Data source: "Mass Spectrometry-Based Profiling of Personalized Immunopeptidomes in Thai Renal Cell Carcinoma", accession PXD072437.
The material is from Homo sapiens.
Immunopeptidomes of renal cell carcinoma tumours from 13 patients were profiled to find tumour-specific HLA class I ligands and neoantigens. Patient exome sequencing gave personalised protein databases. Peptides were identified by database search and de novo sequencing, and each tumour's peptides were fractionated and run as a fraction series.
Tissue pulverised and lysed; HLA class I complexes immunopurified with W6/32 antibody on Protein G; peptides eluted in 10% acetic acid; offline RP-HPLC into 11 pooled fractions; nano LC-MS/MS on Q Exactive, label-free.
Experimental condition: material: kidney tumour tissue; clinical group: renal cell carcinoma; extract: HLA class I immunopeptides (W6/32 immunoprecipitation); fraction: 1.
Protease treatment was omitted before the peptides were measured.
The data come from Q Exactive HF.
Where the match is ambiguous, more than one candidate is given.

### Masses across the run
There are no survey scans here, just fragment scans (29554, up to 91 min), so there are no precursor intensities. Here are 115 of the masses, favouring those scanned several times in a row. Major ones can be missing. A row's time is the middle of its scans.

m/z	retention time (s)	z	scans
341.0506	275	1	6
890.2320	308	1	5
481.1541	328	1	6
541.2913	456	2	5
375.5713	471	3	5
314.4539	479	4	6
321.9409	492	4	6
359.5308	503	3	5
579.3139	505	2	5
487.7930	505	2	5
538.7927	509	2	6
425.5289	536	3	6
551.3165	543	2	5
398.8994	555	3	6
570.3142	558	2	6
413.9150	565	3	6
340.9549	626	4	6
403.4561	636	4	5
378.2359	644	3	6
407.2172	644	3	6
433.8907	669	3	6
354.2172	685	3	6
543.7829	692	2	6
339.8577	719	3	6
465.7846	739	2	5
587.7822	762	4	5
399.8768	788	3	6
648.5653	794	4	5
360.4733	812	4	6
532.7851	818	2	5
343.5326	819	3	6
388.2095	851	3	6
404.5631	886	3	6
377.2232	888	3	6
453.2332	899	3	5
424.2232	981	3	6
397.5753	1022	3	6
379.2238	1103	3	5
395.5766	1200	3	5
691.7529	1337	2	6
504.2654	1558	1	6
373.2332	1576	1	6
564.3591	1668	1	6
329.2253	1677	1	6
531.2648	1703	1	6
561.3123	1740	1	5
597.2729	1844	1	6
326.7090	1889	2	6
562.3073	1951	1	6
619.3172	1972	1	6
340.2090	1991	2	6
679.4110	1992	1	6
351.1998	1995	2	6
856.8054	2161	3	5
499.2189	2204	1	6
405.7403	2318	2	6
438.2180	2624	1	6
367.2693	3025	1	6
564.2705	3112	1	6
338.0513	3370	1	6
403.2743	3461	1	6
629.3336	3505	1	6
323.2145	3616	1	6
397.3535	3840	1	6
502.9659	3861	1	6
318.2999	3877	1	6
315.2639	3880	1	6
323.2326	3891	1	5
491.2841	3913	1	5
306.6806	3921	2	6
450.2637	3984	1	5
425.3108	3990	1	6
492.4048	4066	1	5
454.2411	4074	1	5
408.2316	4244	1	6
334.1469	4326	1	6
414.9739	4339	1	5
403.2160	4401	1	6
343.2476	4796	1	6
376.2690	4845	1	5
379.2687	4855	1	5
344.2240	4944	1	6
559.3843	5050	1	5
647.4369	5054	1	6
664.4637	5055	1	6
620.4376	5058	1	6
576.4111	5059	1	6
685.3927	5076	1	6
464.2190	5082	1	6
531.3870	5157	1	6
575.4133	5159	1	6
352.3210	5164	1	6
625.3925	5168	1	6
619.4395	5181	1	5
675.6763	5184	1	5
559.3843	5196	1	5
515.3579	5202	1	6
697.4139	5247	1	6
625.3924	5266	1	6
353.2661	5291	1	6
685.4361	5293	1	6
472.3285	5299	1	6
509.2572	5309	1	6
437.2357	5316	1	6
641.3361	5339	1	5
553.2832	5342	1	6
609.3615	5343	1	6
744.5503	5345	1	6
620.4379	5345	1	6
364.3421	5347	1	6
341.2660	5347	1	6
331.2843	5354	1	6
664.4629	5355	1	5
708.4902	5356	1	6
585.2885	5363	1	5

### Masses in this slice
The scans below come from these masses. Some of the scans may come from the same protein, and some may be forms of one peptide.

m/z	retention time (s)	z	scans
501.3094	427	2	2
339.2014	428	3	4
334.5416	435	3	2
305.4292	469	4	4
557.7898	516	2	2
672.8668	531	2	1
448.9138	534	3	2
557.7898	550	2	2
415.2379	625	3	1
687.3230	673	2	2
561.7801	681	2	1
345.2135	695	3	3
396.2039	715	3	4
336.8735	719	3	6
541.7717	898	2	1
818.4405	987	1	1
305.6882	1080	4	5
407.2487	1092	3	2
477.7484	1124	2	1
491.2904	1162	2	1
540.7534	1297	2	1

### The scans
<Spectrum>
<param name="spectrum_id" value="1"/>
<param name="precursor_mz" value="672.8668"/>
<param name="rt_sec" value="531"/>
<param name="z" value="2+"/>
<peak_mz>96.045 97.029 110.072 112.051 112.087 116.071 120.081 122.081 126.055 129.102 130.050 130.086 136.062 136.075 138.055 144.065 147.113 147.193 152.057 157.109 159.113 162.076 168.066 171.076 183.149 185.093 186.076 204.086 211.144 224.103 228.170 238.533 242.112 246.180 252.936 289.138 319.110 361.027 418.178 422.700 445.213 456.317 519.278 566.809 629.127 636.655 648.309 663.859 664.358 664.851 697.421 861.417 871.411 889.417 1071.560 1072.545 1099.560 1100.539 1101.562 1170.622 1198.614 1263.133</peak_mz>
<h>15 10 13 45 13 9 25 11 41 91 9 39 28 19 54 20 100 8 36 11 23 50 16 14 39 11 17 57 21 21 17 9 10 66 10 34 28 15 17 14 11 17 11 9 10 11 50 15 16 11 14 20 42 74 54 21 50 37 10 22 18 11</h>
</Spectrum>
Fragment annotation:
* 147.113 = y1
* 246.180 = y2
* 456.317 = y4
* 697.421 = y7
* 519.278 = b4
* 648.309 = b5
* 889.417 = b8
* 445.213 = b8++
* 1099.560 = b10
* 1198.614 = b11
* 129.102 = y1-H2O
* 130.086 = y1-NH3
* 228.170 = y2-H2O
* 1170.622 = y11-H2O
* 871.411 = b8-H2O
* 861.417 = a8
* 1071.560 = a10
* 663.859 = parent-H2O++
* 664.358 = parent-NH3++
* 224.103 = int PGS-H2O
* 242.112 = int PGS
* 112.087 = immonium R-NH3
* 120.081 = immonium F
Rank 1: RTFNEPGSPIVK [0.90]
Source protein: PH-interacting protein (PHIP, Q8WWQ0)

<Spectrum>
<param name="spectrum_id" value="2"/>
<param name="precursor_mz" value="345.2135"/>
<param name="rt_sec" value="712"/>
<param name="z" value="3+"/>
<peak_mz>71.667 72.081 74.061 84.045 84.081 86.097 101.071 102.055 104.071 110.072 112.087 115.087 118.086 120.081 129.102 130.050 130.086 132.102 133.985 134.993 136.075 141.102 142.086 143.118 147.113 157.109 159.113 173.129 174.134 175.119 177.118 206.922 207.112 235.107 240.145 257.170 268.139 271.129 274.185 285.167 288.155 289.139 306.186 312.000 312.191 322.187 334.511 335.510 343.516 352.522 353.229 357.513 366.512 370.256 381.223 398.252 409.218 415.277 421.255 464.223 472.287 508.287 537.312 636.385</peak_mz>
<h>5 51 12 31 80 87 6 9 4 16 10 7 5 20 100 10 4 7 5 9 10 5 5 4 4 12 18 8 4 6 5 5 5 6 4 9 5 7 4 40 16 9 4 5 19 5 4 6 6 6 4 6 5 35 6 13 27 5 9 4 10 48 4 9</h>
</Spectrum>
Fragment annotation:
* 118.086 = y1
* 274.185 = y2
* 421.255 = y3
* 508.287 = y4
* 636.385 = y5
* 285.167 = b2
* 398.252 = b3
* 268.139 = b2-NH3
* 381.223 = b3-NH3
* 257.170 = a2
* 370.256 = a3
* 72.081 = immonium V
* 84.045 = immonium Q-NH3
* 84.081 = immonium K-NH3
* 86.097 = immonium L/I
* 101.071 = immonium Q
* 112.087 = immonium R-NH3
* 120.081 = immonium F
Rank 1: RQIKSFRV [0.99]
Source protein: Spectrin alpha chain, non-erythrocytic 1 (SPTAN1, Q13813)

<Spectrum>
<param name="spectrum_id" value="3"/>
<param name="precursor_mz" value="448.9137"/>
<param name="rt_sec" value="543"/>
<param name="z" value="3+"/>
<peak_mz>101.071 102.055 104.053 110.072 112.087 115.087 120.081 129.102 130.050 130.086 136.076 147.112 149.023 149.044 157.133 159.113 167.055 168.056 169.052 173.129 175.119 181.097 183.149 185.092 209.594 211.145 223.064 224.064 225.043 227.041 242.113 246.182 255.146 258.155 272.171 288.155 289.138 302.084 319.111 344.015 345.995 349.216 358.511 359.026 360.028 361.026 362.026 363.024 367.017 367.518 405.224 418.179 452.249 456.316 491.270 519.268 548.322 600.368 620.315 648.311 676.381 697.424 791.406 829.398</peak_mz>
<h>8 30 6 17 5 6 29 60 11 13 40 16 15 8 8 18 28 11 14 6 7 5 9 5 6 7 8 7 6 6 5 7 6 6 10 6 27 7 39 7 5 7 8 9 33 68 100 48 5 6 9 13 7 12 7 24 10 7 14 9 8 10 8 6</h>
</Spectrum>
The same neutral mass as scan 1, in a different charge state and at about the same time. Recurring here: scan 1's b4, b5, y1, y2, y4 and y7.
Fragment annotation:
* 147.112 = y1
* 246.182 = y2
* 456.316 = y4
* 600.368 = y6
* 697.424 = y7
* 349.216 = y7++
* 258.155 = b2
* 405.224 = b3
* 519.268 = b4
* 648.311 = b5
* 129.102 = y1-H2O
* 130.086 = y1-NH3
* 491.270 = a4
* 620.315 = a5
* 102.055 = immonium E
* 112.087 = immonium R-NH3
* 120.081 = immonium F
Rank 1: RTFNEPGSPIVK [0.99]
Source protein: PH-interacting protein (PHIP, Q8WWQ0)

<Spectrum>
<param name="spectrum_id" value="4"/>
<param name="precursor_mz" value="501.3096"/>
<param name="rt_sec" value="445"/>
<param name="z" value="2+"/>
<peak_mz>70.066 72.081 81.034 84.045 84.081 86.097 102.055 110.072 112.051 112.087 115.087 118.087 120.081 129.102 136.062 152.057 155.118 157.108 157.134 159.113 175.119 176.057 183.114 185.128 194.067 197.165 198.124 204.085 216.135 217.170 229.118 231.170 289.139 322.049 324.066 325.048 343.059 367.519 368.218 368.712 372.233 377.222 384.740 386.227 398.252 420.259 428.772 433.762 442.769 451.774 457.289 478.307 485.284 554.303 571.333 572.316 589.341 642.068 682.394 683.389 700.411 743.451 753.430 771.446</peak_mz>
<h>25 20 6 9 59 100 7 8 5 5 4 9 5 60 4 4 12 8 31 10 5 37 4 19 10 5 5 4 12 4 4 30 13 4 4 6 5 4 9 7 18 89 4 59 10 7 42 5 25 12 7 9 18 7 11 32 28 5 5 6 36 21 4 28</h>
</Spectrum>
Fragment annotation:
* 118.087 = y1
* 231.170 = y2
* 485.284 = b4
* 572.316 = b5
* 700.411 = b6
* 771.446 = b7
* 386.227 = b7++
* 442.769 = b8++
* 554.303 = b5-H2O
* 682.394 = b6-H2O
* 683.389 = b6-NH3
* 753.430 = b7-H2O
* 377.222 = b7-H2O++
* 433.762 = b8-H2O++
* 457.289 = a4
* 743.451 = a7
* 157.134 = int AL-CO
* 185.128 = int AL
* 198.124 = int SK-H2O
* 216.135 = int SK
* 72.081 = immonium V
* 84.045 = immonium Q-NH3
* 84.081 = immonium K-NH3
* 86.097 = immonium L/I
* 112.087 = immonium R-NH3
Rank 1: RQSISKALV [0.95]
Source protein: Small ribosomal subunit protein uS9 (RPS16, P62249)

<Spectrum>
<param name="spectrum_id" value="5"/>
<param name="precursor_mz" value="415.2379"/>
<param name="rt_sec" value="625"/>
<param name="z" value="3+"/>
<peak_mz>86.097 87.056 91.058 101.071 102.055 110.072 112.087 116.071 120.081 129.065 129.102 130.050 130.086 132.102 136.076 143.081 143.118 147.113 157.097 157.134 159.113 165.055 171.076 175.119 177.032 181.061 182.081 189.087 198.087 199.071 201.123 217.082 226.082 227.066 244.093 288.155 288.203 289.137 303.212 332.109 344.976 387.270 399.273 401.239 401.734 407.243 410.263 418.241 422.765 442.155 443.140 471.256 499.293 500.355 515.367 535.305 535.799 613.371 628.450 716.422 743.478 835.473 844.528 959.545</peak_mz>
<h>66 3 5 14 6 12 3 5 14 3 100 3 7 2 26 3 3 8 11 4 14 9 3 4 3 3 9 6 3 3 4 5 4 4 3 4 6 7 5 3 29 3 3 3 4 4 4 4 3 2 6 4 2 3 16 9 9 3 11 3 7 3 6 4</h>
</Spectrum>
Fragment annotation:
* 147.113 = y1
* 303.212 = y2
* 515.367 = y4
* 628.450 = y5
* 743.478 = y6
* 844.528 = y7
* 422.765 = y7++
* 959.545 = y8
* 157.097 = b2
* 130.086 = y1-NH3
* 399.273 = y3-NH3
* 535.305 = y9-H2O++
* 535.799 = y9-NH3++
* 129.102 = a2
* 189.087 = int DT-CO
* 199.071 = int DT-H2O
* 217.082 = int DT
* 244.093 = int QD
* 332.109 = int DTD
* 86.097 = immonium L/I
* 101.071 = immonium Q
* 112.087 = immonium R-NH3
Rank 1: GVQDTDLVLRK [0.99]
Source protein: Tumor necrosis factor alpha-induced protein 3 (TNFAIP3, P21580)

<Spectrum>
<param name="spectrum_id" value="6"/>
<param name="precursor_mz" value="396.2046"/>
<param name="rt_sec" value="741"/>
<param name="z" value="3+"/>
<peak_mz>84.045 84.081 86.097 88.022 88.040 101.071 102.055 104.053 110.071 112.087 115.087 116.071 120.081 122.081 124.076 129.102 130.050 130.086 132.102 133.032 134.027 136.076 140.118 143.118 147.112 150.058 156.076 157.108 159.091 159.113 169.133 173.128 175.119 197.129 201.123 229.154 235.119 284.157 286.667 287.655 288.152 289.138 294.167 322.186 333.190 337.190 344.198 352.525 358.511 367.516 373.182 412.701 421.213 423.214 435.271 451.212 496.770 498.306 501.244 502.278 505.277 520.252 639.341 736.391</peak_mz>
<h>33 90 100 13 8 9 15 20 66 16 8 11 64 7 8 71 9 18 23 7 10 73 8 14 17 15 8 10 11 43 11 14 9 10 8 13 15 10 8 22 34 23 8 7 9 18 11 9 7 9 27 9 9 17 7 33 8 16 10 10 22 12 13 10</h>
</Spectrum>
Fragment annotation:
* 150.058 = y1
* 502.278 = y4
* 639.341 = y5
* 736.391 = y6
* 288.152 = b2
* 451.212 = b3
* 421.213 = b6++
* 412.701 = b6-NH3++
* 423.214 = a3
* 104.053 = immonium M
* 110.071 = immonium H
* 112.087 = immonium R-NH3
* 136.076 = immonium Y
Rank 1: RMYPHRPVM [0.99]
Source protein: Extracellular sulfatase Sulf-1 (SULF1, Q8IWU6)

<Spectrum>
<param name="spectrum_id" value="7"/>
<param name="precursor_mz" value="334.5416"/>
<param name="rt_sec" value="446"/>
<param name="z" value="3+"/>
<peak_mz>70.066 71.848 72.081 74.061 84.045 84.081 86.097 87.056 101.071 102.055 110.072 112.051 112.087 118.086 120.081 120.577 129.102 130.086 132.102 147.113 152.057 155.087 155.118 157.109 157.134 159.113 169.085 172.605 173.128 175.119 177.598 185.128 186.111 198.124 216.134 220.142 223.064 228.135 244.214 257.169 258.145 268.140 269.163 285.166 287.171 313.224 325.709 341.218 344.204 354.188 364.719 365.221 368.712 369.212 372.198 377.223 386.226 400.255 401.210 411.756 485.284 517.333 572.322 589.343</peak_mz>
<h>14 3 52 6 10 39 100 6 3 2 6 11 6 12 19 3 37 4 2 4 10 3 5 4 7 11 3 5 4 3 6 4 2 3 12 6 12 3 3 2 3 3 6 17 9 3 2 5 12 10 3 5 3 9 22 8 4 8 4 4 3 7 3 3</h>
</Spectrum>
The same neutral mass as scan 4, at another charge and at about the same time. Recurring here: that scan's b4, b5, b7++ and y1.
Fragment annotation:
* 118.086 = y1
* 517.333 = y5
* 285.166 = b2
* 372.198 = b3
* 485.284 = b4
* 572.322 = b5
* 386.226 = b7++
* 268.140 = b2-NH3
* 354.188 = b3-H2O
* 177.598 = b3-H2O++
* 377.223 = b7-H2O++
* 257.169 = a2
* 344.204 = a3
* 157.134 = int AL-CO
* 185.128 = int AL
* 198.124 = int SK-H2O
* 216.134 = int SK
* 287.171 = int SKA
* 313.224 = int KAL
* 400.255 = int ISKA
* 72.081 = immonium V
* 84.045 = immonium Q-NH3
* 84.081 = immonium K-NH3
* 86.097 = immonium L/I
* 101.071 = immonium Q
* 112.087 = immonium R-NH3
Rank 1: RQSISKALV [0.99]
Source protein: Small ribosomal subunit protein uS9 (RPS16, P62249)

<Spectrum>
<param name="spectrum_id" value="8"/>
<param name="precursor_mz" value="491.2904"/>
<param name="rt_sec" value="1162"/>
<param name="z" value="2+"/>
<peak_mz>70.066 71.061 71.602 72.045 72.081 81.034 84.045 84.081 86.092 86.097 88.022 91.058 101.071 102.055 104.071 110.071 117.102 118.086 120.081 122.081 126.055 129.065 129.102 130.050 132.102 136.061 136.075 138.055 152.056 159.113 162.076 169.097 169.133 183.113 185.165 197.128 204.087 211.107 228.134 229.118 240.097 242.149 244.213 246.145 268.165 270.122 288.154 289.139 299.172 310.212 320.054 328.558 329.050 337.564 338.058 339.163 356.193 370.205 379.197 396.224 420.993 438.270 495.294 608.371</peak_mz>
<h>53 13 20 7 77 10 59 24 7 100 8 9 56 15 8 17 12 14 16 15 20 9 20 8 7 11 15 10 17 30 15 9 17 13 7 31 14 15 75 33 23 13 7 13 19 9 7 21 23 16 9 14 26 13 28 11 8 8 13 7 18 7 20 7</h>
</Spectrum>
Fragment annotation:
* 118.086 = y1
* 246.145 = y2
* 228.134 = b2
* 299.172 = b3
* 396.224 = b4
* 495.294 = b5
* 229.118 = y2-NH3
* 356.193 = y3-H2O
* 211.107 = b2-NH3
* 379.197 = b4-NH3
* 268.165 = int APV
* 310.212 = int PVI
* 438.270 = int PVIQ
* 70.066 = immonium P
* 72.081 = immonium V
* 84.045 = immonium Q-NH3
* 86.097 = immonium L/I
* 101.071 = immonium Q
Rank 1: VQAPVIQQV [0.99]
Source protein: Transcription initiation factor IIA subunit 1 (GTF2A1, P52655)

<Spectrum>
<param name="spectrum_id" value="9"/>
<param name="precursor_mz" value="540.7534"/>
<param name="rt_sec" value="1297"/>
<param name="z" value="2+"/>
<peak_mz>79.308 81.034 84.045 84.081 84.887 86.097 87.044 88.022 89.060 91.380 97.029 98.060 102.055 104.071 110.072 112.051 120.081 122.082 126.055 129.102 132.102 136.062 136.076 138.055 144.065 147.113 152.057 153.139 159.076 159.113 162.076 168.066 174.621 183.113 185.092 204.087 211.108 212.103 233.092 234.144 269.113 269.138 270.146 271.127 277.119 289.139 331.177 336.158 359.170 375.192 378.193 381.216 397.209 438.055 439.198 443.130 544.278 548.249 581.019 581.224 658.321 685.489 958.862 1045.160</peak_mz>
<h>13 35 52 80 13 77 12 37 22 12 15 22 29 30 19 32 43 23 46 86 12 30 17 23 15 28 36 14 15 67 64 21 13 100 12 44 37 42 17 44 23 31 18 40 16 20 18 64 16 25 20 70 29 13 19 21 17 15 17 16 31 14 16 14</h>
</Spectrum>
Fragment annotation:
* 147.113 = y1
* 234.144 = y2
* 397.209 = y3
* 544.278 = y4
* 658.321 = y5
* 378.193 = y6++
* 211.108 = b2
* 129.102 = y1-H2O
* 84.045 = a1
* 183.113 = a2
* 359.170 = int PNF
* 84.081 = immonium K-NH3
* 120.081 = immonium F
* 136.076 = immonium Y
Rank 1: [-17.0265]-QVDPNFYSK [0.99]
Source protein: Regulator of microtubule dynamics protein 1 (RMDN1, Q96DB5)

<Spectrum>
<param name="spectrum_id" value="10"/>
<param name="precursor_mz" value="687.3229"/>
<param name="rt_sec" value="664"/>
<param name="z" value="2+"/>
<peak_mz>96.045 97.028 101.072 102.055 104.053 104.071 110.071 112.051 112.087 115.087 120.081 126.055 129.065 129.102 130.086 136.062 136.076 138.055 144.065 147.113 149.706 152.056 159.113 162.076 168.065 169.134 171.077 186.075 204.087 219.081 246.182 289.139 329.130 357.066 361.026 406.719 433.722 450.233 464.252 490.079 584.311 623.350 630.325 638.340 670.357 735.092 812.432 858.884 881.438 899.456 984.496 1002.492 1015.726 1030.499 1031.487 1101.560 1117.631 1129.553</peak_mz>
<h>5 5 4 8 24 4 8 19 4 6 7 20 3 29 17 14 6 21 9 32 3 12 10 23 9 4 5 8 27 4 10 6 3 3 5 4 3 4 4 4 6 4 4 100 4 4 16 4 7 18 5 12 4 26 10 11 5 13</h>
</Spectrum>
Fragment annotation: no assignments
Rank 1: no reliable match

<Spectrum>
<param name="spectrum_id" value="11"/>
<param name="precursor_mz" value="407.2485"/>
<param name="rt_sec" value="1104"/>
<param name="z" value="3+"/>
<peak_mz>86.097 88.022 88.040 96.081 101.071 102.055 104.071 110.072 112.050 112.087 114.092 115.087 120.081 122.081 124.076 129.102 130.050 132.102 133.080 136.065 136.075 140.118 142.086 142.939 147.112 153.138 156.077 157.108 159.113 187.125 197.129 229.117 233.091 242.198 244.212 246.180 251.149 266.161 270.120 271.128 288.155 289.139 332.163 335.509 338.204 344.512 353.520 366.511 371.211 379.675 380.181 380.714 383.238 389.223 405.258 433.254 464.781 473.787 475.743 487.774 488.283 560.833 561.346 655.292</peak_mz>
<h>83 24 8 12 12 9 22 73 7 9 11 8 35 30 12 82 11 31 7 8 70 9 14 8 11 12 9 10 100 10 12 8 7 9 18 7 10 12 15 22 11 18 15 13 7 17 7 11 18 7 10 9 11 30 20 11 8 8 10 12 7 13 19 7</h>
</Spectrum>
Fragment annotation:
* 246.180 = y2
* 383.238 = y3
* 433.254 = b3
* 561.346 = b4
* 242.198 = a2
* 405.258 = a3
* 86.097 = immonium L/I
* 110.072 = immonium H
* 112.087 = immonium R-NH3
* 136.075 = immonium Y
Rank 1: RIYKYIHKV [0.90]
Source protein: Methylsterol monooxygenase 1 (MSMO1, Q15800)

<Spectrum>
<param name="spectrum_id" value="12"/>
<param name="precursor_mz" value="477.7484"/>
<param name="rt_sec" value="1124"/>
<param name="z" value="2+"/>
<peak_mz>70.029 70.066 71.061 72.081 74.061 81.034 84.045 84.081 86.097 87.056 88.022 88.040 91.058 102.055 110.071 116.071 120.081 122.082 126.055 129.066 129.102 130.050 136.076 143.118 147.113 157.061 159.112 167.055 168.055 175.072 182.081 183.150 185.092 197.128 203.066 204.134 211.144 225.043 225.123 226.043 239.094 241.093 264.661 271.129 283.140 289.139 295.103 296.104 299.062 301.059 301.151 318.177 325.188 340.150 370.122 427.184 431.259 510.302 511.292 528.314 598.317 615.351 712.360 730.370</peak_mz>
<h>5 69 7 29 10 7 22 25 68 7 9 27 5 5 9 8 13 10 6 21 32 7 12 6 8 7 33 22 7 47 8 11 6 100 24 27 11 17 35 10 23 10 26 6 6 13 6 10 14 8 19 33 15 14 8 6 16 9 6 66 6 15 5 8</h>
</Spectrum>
Fragment annotation:
* 147.113 = y1
* 204.134 = y2
* 318.177 = y3
* 431.259 = y4
* 528.314 = y5
* 264.661 = y5++
* 615.351 = y6
* 730.370 = y7
* 225.123 = b2
* 340.150 = b3
* 427.184 = b4
* 129.102 = y1-H2O
* 301.151 = y3-NH3
* 511.292 = y5-NH3
* 598.317 = y6-NH3
* 712.360 = y7-H2O
* 84.045 = a1
* 197.128 = a2
* 175.072 = int DS-CO
* 183.150 = int PL-CO
* 185.092 = int SP
* 203.066 = int DS
* 211.144 = int PL
* 325.188 = int PLN
* 70.066 = immonium P
* 84.081 = immonium K-NH3
* 86.097 = immonium L/I
* 87.056 = immonium N
* 88.040 = immonium D
Rank 1: [-17.0265]-QIDSPLNGK [0.99]
Source protein: Vascular cell adhesion protein 1 (VCAM1, P19320)

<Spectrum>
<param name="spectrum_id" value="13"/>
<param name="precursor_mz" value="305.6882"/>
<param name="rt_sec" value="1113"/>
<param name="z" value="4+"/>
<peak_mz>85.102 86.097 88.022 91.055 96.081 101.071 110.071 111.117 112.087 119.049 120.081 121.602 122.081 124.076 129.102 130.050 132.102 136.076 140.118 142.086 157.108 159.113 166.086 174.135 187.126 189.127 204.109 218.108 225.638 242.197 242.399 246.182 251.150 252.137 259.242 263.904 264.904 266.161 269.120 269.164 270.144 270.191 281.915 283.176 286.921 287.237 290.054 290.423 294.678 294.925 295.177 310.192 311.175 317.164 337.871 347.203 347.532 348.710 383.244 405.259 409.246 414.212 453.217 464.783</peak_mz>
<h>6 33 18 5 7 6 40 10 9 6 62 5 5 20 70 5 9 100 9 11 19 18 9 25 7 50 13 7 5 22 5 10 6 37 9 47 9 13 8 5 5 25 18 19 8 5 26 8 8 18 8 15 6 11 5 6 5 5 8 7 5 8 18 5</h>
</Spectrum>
Fragment annotation:
* 246.182 = y2
* 383.244 = y3
* 270.191 = b2
* 242.197 = a2
* 405.259 = a3
* 414.212 = int YIH
* 86.097 = immonium L/I
* 110.071 = immonium H
* 112.087 = immonium R-NH3
* 136.076 = immonium Y
Rank 1: RIYKYIHKV [0.85] / none of these [0.15]
Source protein: Methylsterol monooxygenase 1 (MSMO1, Q15800)

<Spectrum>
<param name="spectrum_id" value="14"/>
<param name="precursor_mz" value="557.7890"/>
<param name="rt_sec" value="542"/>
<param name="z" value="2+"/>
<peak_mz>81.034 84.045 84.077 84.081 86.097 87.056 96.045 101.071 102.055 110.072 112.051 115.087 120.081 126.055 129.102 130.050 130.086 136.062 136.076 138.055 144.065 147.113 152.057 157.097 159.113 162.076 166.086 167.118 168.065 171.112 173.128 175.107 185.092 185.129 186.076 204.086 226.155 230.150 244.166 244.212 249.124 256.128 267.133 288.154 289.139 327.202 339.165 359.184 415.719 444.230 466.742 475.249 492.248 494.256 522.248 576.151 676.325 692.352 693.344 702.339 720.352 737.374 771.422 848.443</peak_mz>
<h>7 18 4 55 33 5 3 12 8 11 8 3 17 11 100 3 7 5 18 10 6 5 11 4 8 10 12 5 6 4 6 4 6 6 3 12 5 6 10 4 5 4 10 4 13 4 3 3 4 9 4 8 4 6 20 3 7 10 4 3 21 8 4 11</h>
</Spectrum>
Fragment annotation:
* 166.086 = y1
* 267.133 = y2
* 359.184 = b3
* 522.248 = b4
* 720.352 = b6
* 848.443 = b7
* 475.249 = b8++
* 249.124 = y2-H2O
* 702.339 = b6-H2O
* 415.719 = b7-H2O++
* 494.256 = a4
* 692.352 = a6
* 327.202 = int PTK
* 84.081 = immonium K-NH3
* 120.081 = immonium F
* 136.076 = immonium Y
Rank 1: RAMYPTKTF [0.95]
Source protein: Ectonucleotide pyrophosphatase/phosphodiesterase family member 3 (ENPP3, O14638)

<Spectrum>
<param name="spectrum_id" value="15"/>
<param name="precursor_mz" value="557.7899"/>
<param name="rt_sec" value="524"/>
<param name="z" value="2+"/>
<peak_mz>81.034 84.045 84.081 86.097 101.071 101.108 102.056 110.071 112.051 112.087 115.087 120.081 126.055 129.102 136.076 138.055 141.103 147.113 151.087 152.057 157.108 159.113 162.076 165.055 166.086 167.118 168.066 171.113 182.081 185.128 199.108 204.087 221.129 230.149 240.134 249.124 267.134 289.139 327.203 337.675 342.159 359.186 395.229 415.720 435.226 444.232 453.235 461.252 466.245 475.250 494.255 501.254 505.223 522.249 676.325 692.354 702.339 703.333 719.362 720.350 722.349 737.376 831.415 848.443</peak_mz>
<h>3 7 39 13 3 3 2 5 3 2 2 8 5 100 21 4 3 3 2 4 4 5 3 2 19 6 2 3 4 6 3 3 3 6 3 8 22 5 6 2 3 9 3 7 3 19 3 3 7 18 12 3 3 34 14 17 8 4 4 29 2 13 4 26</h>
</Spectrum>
The same precursor as scan 14 and at about the same time. The peaks in common include that scan's b3, b4, b6, b7, b8++, y1 and y2.
Fragment annotation:
* 166.086 = y1
* 267.134 = y2
* 395.229 = y3
* 359.186 = b3
* 522.249 = b4
* 720.350 = b6
* 848.443 = b7
* 475.250 = b8++
* 249.124 = y2-H2O
* 342.159 = b3-NH3
* 505.223 = b4-NH3
* 702.339 = b6-H2O
* 831.415 = b7-NH3
* 415.720 = b7-H2O++
* 466.245 = b8-H2O++
* 494.255 = a4
* 692.354 = a6
* 327.203 = int PTK
* 84.081 = immonium K-NH3
* 101.108 = immonium K
* 112.087 = immonium R-NH3
* 120.081 = immonium F
* 136.076 = immonium Y
Rank 1: RAMYPTKTF [0.98]
Source protein: Ectonucleotide pyrophosphatase/phosphodiesterase family member 3 (ENPP3, O14638)

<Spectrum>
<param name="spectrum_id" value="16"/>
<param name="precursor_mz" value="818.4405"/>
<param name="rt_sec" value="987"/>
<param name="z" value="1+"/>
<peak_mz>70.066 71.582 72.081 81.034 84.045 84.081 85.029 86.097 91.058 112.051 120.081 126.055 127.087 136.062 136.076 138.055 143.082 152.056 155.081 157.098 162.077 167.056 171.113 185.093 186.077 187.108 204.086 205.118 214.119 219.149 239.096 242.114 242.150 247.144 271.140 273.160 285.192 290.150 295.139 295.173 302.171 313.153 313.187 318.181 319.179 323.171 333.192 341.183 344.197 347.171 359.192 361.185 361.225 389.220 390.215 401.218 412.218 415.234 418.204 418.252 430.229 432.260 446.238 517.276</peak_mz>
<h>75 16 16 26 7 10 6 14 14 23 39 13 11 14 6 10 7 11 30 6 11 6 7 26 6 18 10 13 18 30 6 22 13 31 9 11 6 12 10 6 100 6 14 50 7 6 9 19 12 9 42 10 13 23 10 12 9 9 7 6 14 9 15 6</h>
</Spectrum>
Fragment annotation:
* 205.118 = y2
* 302.171 = y3
* 359.192 = y4
* 430.229 = y5
* 247.144 = b2
* 318.181 = b3
* 389.220 = b4
* 517.276 = b6
* 187.108 = y2-H2O
* 341.183 = y4-H2O
* 412.218 = y5-H2O
* 219.149 = a2
* 361.225 = a4
* 127.087 = int GP-CO
* 143.082 = int AA
* 155.081 = int GP
* 157.098 = int PS-CO
* 171.113 = int VA
* 185.093 = int PS
* 214.119 = int AAA
* 242.114 = int GPS
* 242.150 = int VAA
* 271.140 = int AAAG
* 313.153 = int AGPS
* 313.187 = int VAAA
* 70.066 = immonium P
* 72.081 = immonium V
* 120.081 = immonium F
Rank 1: FVAAAGPSV [0.99]
Source protein: Arf-GAP domain and FG repeat-containing protein 1 (AGFG1, P52594)

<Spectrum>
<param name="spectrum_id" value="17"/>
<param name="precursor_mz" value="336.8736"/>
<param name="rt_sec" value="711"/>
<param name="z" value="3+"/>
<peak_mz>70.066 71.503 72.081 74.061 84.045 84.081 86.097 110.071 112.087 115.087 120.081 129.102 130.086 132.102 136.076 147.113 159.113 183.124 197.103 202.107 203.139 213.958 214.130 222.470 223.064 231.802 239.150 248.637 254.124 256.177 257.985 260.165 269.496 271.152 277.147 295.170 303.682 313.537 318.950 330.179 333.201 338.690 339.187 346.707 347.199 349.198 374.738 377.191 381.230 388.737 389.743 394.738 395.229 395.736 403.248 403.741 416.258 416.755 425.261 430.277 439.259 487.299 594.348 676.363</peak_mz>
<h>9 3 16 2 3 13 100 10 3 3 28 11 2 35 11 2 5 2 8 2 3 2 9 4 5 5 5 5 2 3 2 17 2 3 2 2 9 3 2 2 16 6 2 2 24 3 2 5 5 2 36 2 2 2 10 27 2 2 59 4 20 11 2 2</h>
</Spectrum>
Fragment annotation:
* 132.102 = y1
* 203.139 = y2
* 256.177 = b2
* 303.682 = b5++
* 347.199 = b6++
* 403.741 = b7++
* 439.259 = b8++
* 239.150 = b2-NH3
* 120.081 = b2-NH3++
* 295.170 = b5-NH3++
* 676.363 = b6-NH3
* 394.738 = b7-H2O++
* 395.229 = b7-NH3++
* 214.130 = int GR
* 72.081 = immonium V
* 86.097 = immonium L/I
* 110.071 = immonium H
* 112.087 = immonium R-NH3
Rank 1: VRHGRSLAL [0.95]
Source protein: Stalled ribosome sensor GCN1 (GCN1, Q92616)

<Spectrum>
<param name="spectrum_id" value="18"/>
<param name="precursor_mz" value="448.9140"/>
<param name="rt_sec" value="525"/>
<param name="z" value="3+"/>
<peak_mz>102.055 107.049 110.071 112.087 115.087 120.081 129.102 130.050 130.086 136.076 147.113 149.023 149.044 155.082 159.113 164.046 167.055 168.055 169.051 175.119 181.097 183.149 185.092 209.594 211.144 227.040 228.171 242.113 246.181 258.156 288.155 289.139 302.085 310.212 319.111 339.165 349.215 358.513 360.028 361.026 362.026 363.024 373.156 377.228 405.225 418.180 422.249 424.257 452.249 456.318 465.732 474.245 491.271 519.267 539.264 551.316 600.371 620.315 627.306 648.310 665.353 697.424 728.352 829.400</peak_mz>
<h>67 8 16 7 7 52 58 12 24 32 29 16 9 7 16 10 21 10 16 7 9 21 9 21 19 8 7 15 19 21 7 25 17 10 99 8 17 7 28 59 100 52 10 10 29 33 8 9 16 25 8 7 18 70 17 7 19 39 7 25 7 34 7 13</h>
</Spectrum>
Same precursor as scan 3 and at about the same time. The peaks in common include that scan's b4, b5, y1, y2, y4, y6, y7 and y7++.
Fragment annotation:
* 147.113 = y1
* 246.181 = y2
* 456.318 = y4
* 600.371 = y6
* 697.424 = y7
* 349.215 = y7++
* 258.156 = b2
* 405.225 = b3
* 519.267 = b4
* 648.310 = b5
* 129.102 = y1-H2O
* 130.086 = y1-NH3
* 228.171 = y2-H2O
* 377.228 = a3
* 491.271 = a4
* 620.315 = a5
* 242.113 = int PGS
* 310.212 = int PIV
* 339.165 = int PGSP
* 452.249 = int PGSPI
* 551.316 = int PGSPIV
* 102.055 = immonium E
* 112.087 = immonium R-NH3
* 120.081 = immonium F
Rank 1: RTFNEPGSPIVK [0.99]
Source protein: PH-interacting protein (PHIP, Q8WWQ0)

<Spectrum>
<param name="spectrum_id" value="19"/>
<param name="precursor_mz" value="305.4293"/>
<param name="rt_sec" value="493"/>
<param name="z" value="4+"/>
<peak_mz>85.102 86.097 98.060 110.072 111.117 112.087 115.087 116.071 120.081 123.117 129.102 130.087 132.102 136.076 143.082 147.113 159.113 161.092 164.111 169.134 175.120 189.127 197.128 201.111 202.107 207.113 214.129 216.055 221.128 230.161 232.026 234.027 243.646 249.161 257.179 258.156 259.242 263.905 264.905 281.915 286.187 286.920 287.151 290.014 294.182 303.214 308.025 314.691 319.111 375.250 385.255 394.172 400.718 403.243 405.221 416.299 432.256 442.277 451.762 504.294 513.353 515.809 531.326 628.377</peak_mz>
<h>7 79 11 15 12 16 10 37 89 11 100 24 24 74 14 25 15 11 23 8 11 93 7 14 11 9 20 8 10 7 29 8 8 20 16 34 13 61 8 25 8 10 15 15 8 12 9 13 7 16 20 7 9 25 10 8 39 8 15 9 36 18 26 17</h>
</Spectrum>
Fragment annotation:
* 147.113 = y1
* 303.214 = y2
* 432.256 = y3
* 531.326 = y4
* 628.377 = y5
* 314.691 = y5++
* 442.277 = y7++
* 515.809 = y8++
* 129.102 = y1-H2O
* 130.087 = y1-NH3
* 286.187 = y2-NH3
* 161.092 = a2
* 403.243 = int FRV
* 405.221 = int TFR
* 504.294 = int TFRV
* 112.087 = immonium R-NH3
* 120.081 = immonium F
Rank 1: STFRVPVERK [0.99]
Source protein: Ceruloplasmin (CP, P00450)

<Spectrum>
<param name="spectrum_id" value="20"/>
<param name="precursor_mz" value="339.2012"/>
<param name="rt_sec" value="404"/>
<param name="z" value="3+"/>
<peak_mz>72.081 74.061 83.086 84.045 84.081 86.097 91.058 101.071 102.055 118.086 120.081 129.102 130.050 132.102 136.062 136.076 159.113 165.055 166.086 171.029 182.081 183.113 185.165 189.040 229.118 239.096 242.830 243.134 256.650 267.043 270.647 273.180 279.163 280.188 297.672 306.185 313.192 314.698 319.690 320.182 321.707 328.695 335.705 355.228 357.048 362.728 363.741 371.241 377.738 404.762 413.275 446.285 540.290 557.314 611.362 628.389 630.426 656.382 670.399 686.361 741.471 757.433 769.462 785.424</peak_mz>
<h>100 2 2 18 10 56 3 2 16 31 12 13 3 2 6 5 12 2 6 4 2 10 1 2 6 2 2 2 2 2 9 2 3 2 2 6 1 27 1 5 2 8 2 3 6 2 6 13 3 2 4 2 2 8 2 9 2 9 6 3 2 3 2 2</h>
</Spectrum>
Fragment annotation:
* 118.086 = y1
* 557.314 = b5
* 279.163 = b5++
* 656.382 = b6
* 328.695 = b6++
* 769.462 = b7
* 229.118 = y2-H2O
* 540.290 = b5-NH3
* 270.647 = b5-NH3++
* 319.690 = b6-H2O++
* 320.182 = b6-NH3++
* 628.389 = a6
* 741.471 = a7
* 243.134 = int LE
* 72.081 = immonium V
* 84.045 = immonium E-H2O
* 84.081 = immonium K-NH3
* 86.097 = immonium L/I
* 101.071 = immonium Q
* 102.055 = immonium E
Rank 1: KRSGQVLEV [0.90]
Source protein: V-type proton ATPase subunit B, brain isoform (ATP6V1B2, P21281)

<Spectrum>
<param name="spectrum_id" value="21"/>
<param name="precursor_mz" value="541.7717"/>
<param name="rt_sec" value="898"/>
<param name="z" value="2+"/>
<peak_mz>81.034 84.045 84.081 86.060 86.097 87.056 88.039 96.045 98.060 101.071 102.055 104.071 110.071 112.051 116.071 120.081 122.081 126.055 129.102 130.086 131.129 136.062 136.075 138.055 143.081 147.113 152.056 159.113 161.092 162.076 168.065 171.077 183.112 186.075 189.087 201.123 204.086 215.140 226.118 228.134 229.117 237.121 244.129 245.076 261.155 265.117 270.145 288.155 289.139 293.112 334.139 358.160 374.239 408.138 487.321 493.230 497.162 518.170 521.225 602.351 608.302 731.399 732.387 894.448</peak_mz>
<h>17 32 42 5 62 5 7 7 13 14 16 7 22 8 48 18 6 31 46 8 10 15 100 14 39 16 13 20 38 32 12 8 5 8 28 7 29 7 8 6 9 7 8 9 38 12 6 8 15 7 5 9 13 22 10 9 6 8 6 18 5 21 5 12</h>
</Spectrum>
Fragment annotation:
* 147.113 = y1
* 261.155 = y2
* 374.239 = y3
* 487.321 = y4
* 602.351 = y5
* 731.399 = y6
* 894.448 = y7
* 189.087 = b2
* 129.102 = y1-H2O
* 130.086 = y1-NH3
* 244.129 = y2-NH3
* 171.077 = b2-H2O
* 334.139 = b3-H2O
* 161.092 = a2
* 358.160 = int EDL
* 408.138 = int YED
* 521.225 = int YEDL
* 84.045 = immonium E-H2O
* 84.081 = immonium K-NH3
* 86.097 = immonium L/I
* 87.056 = immonium N
* 88.039 = immonium D
* 102.055 = immonium E
* 136.075 = immonium Y
Rank 1: STYEDLINK [0.99]
Source protein: DNA (cytosine-5)-methyltransferase 1 (DNMT1, P26358)

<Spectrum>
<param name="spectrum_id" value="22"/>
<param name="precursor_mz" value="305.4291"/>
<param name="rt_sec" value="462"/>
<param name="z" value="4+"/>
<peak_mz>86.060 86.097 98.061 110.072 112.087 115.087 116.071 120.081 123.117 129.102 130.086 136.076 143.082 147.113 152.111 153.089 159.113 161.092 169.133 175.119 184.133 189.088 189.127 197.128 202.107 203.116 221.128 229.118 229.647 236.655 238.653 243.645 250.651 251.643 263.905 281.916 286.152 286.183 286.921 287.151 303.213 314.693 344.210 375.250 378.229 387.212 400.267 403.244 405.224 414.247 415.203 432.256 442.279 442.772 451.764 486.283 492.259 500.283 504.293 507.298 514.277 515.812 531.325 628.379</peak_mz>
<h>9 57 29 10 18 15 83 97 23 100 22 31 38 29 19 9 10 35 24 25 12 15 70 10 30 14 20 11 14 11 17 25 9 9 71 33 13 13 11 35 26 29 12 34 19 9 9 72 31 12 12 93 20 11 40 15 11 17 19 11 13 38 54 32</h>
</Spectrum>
The same precursor as scan 19. The peaks in common include scan 19's y1, y2, y3, y4, y5, y5++, y7++ and y8++.
Fragment annotation:
* 147.113 = y1
* 303.213 = y2
* 152.111 = y2++
* 432.256 = y3
* 531.325 = y4
* 628.379 = y5
* 314.693 = y5++
* 442.279 = y7++
* 515.812 = y8++
* 344.210 = y8+++
* 189.088 = b2
* 492.259 = b4
* 129.102 = y1-H2O
* 130.086 = y1-NH3
* 414.247 = y3-H2O
* 507.298 = y8-NH3++
* 161.092 = a2
* 387.212 = int TFR-H2O
* 403.244 = int FRV
* 405.224 = int TFR
* 504.293 = int TFRV
* 112.087 = immonium R-NH3
* 120.081 = immonium F
Rank 1: STFRVPVERK [0.99]
Source protein: Ceruloplasmin (CP, P00450)

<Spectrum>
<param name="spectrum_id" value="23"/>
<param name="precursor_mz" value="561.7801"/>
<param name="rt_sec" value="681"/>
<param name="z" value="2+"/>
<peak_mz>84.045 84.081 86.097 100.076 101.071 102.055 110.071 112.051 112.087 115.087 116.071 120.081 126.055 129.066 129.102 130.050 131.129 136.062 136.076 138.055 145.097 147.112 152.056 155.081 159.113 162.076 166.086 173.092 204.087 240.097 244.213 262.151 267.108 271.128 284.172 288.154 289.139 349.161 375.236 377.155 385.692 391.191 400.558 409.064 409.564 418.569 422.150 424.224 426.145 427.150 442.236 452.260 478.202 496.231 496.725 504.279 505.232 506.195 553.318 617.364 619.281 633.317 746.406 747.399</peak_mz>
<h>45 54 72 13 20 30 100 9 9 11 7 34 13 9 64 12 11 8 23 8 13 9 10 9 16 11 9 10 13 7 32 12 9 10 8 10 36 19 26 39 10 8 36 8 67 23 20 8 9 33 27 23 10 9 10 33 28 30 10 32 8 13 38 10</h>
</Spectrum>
Fragment annotation:
* 375.236 = y3
* 504.279 = y4
* 617.364 = y5
* 746.406 = y6
* 442.236 = y7++
* 240.097 = b2
* 377.155 = b3
* 506.195 = b4
* 619.281 = b5
* 496.231 = b8++
* 84.045 = a1
* 349.161 = a3
* 478.202 = a4
* 86.097 = immonium L/I
* 101.071 = immonium Q
* 102.055 = immonium E
* 110.071 = immonium H
* 112.087 = immonium R-NH3
Rank 1: [-17.0265]-QQHEIESRI [0.99]
Source protein: Signal transducer and activator of transcription 2 (STAT2, P52630)

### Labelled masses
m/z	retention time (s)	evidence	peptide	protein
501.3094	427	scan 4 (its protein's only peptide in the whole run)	RQSISKALV	RPS16 (rests on one peptide)
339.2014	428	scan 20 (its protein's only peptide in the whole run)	KRSGQVLEV	ATP6V1B2 (rests on one peptide)
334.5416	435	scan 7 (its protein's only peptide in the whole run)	RQSISKALV	RPS16 (rests on one peptide)
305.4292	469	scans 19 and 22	STFRVPVERK	CP
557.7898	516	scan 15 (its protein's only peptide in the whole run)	RAMYPTKTF	ENPP3 (rests on one peptide)
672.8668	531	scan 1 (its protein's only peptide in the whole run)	RTFNEPGSPIVK	PHIP (rests on one peptide)
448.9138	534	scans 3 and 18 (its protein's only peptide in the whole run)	RTFNEPGSPIVK	PHIP (rests on one peptide)
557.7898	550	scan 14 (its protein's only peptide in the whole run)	RAMYPTKTF	ENPP3 (rests on one peptide)
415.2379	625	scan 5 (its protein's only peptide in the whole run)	GVQDTDLVLRK	TNFAIP3 (rests on one peptide)
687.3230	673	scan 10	unassigned	-
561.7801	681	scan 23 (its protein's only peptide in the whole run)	[-17.0265]-QQHEIESRI	STAT2 (rests on one peptide)
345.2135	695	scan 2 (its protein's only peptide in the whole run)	RQIKSFRV	SPTAN1 (rests on one peptide)
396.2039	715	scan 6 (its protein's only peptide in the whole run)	RMYPHRPVM	SULF1 (rests on one peptide)
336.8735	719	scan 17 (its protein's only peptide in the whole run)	VRHGRSLAL	GCN1 (rests on one peptide)
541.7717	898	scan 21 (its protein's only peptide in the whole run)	STYEDLINK	DNMT1 (rests on one peptide)
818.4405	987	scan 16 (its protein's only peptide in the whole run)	FVAAAGPSV	AGFG1 (rests on one peptide)
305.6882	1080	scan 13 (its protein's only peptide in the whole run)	RIYKYIHKV	MSMO1 (rests on one peptide)
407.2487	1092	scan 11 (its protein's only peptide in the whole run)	RIYKYIHKV	MSMO1 (rests on one peptide)
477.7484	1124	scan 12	[-17.0265]-QIDSPLNGK	VCAM1
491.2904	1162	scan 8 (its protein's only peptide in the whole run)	VQAPVIQQV	GTF2A1 (rests on one peptide)
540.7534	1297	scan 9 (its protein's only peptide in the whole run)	[-17.0265]-QVDPNFYSK	RMDN1 (rests on one peptide)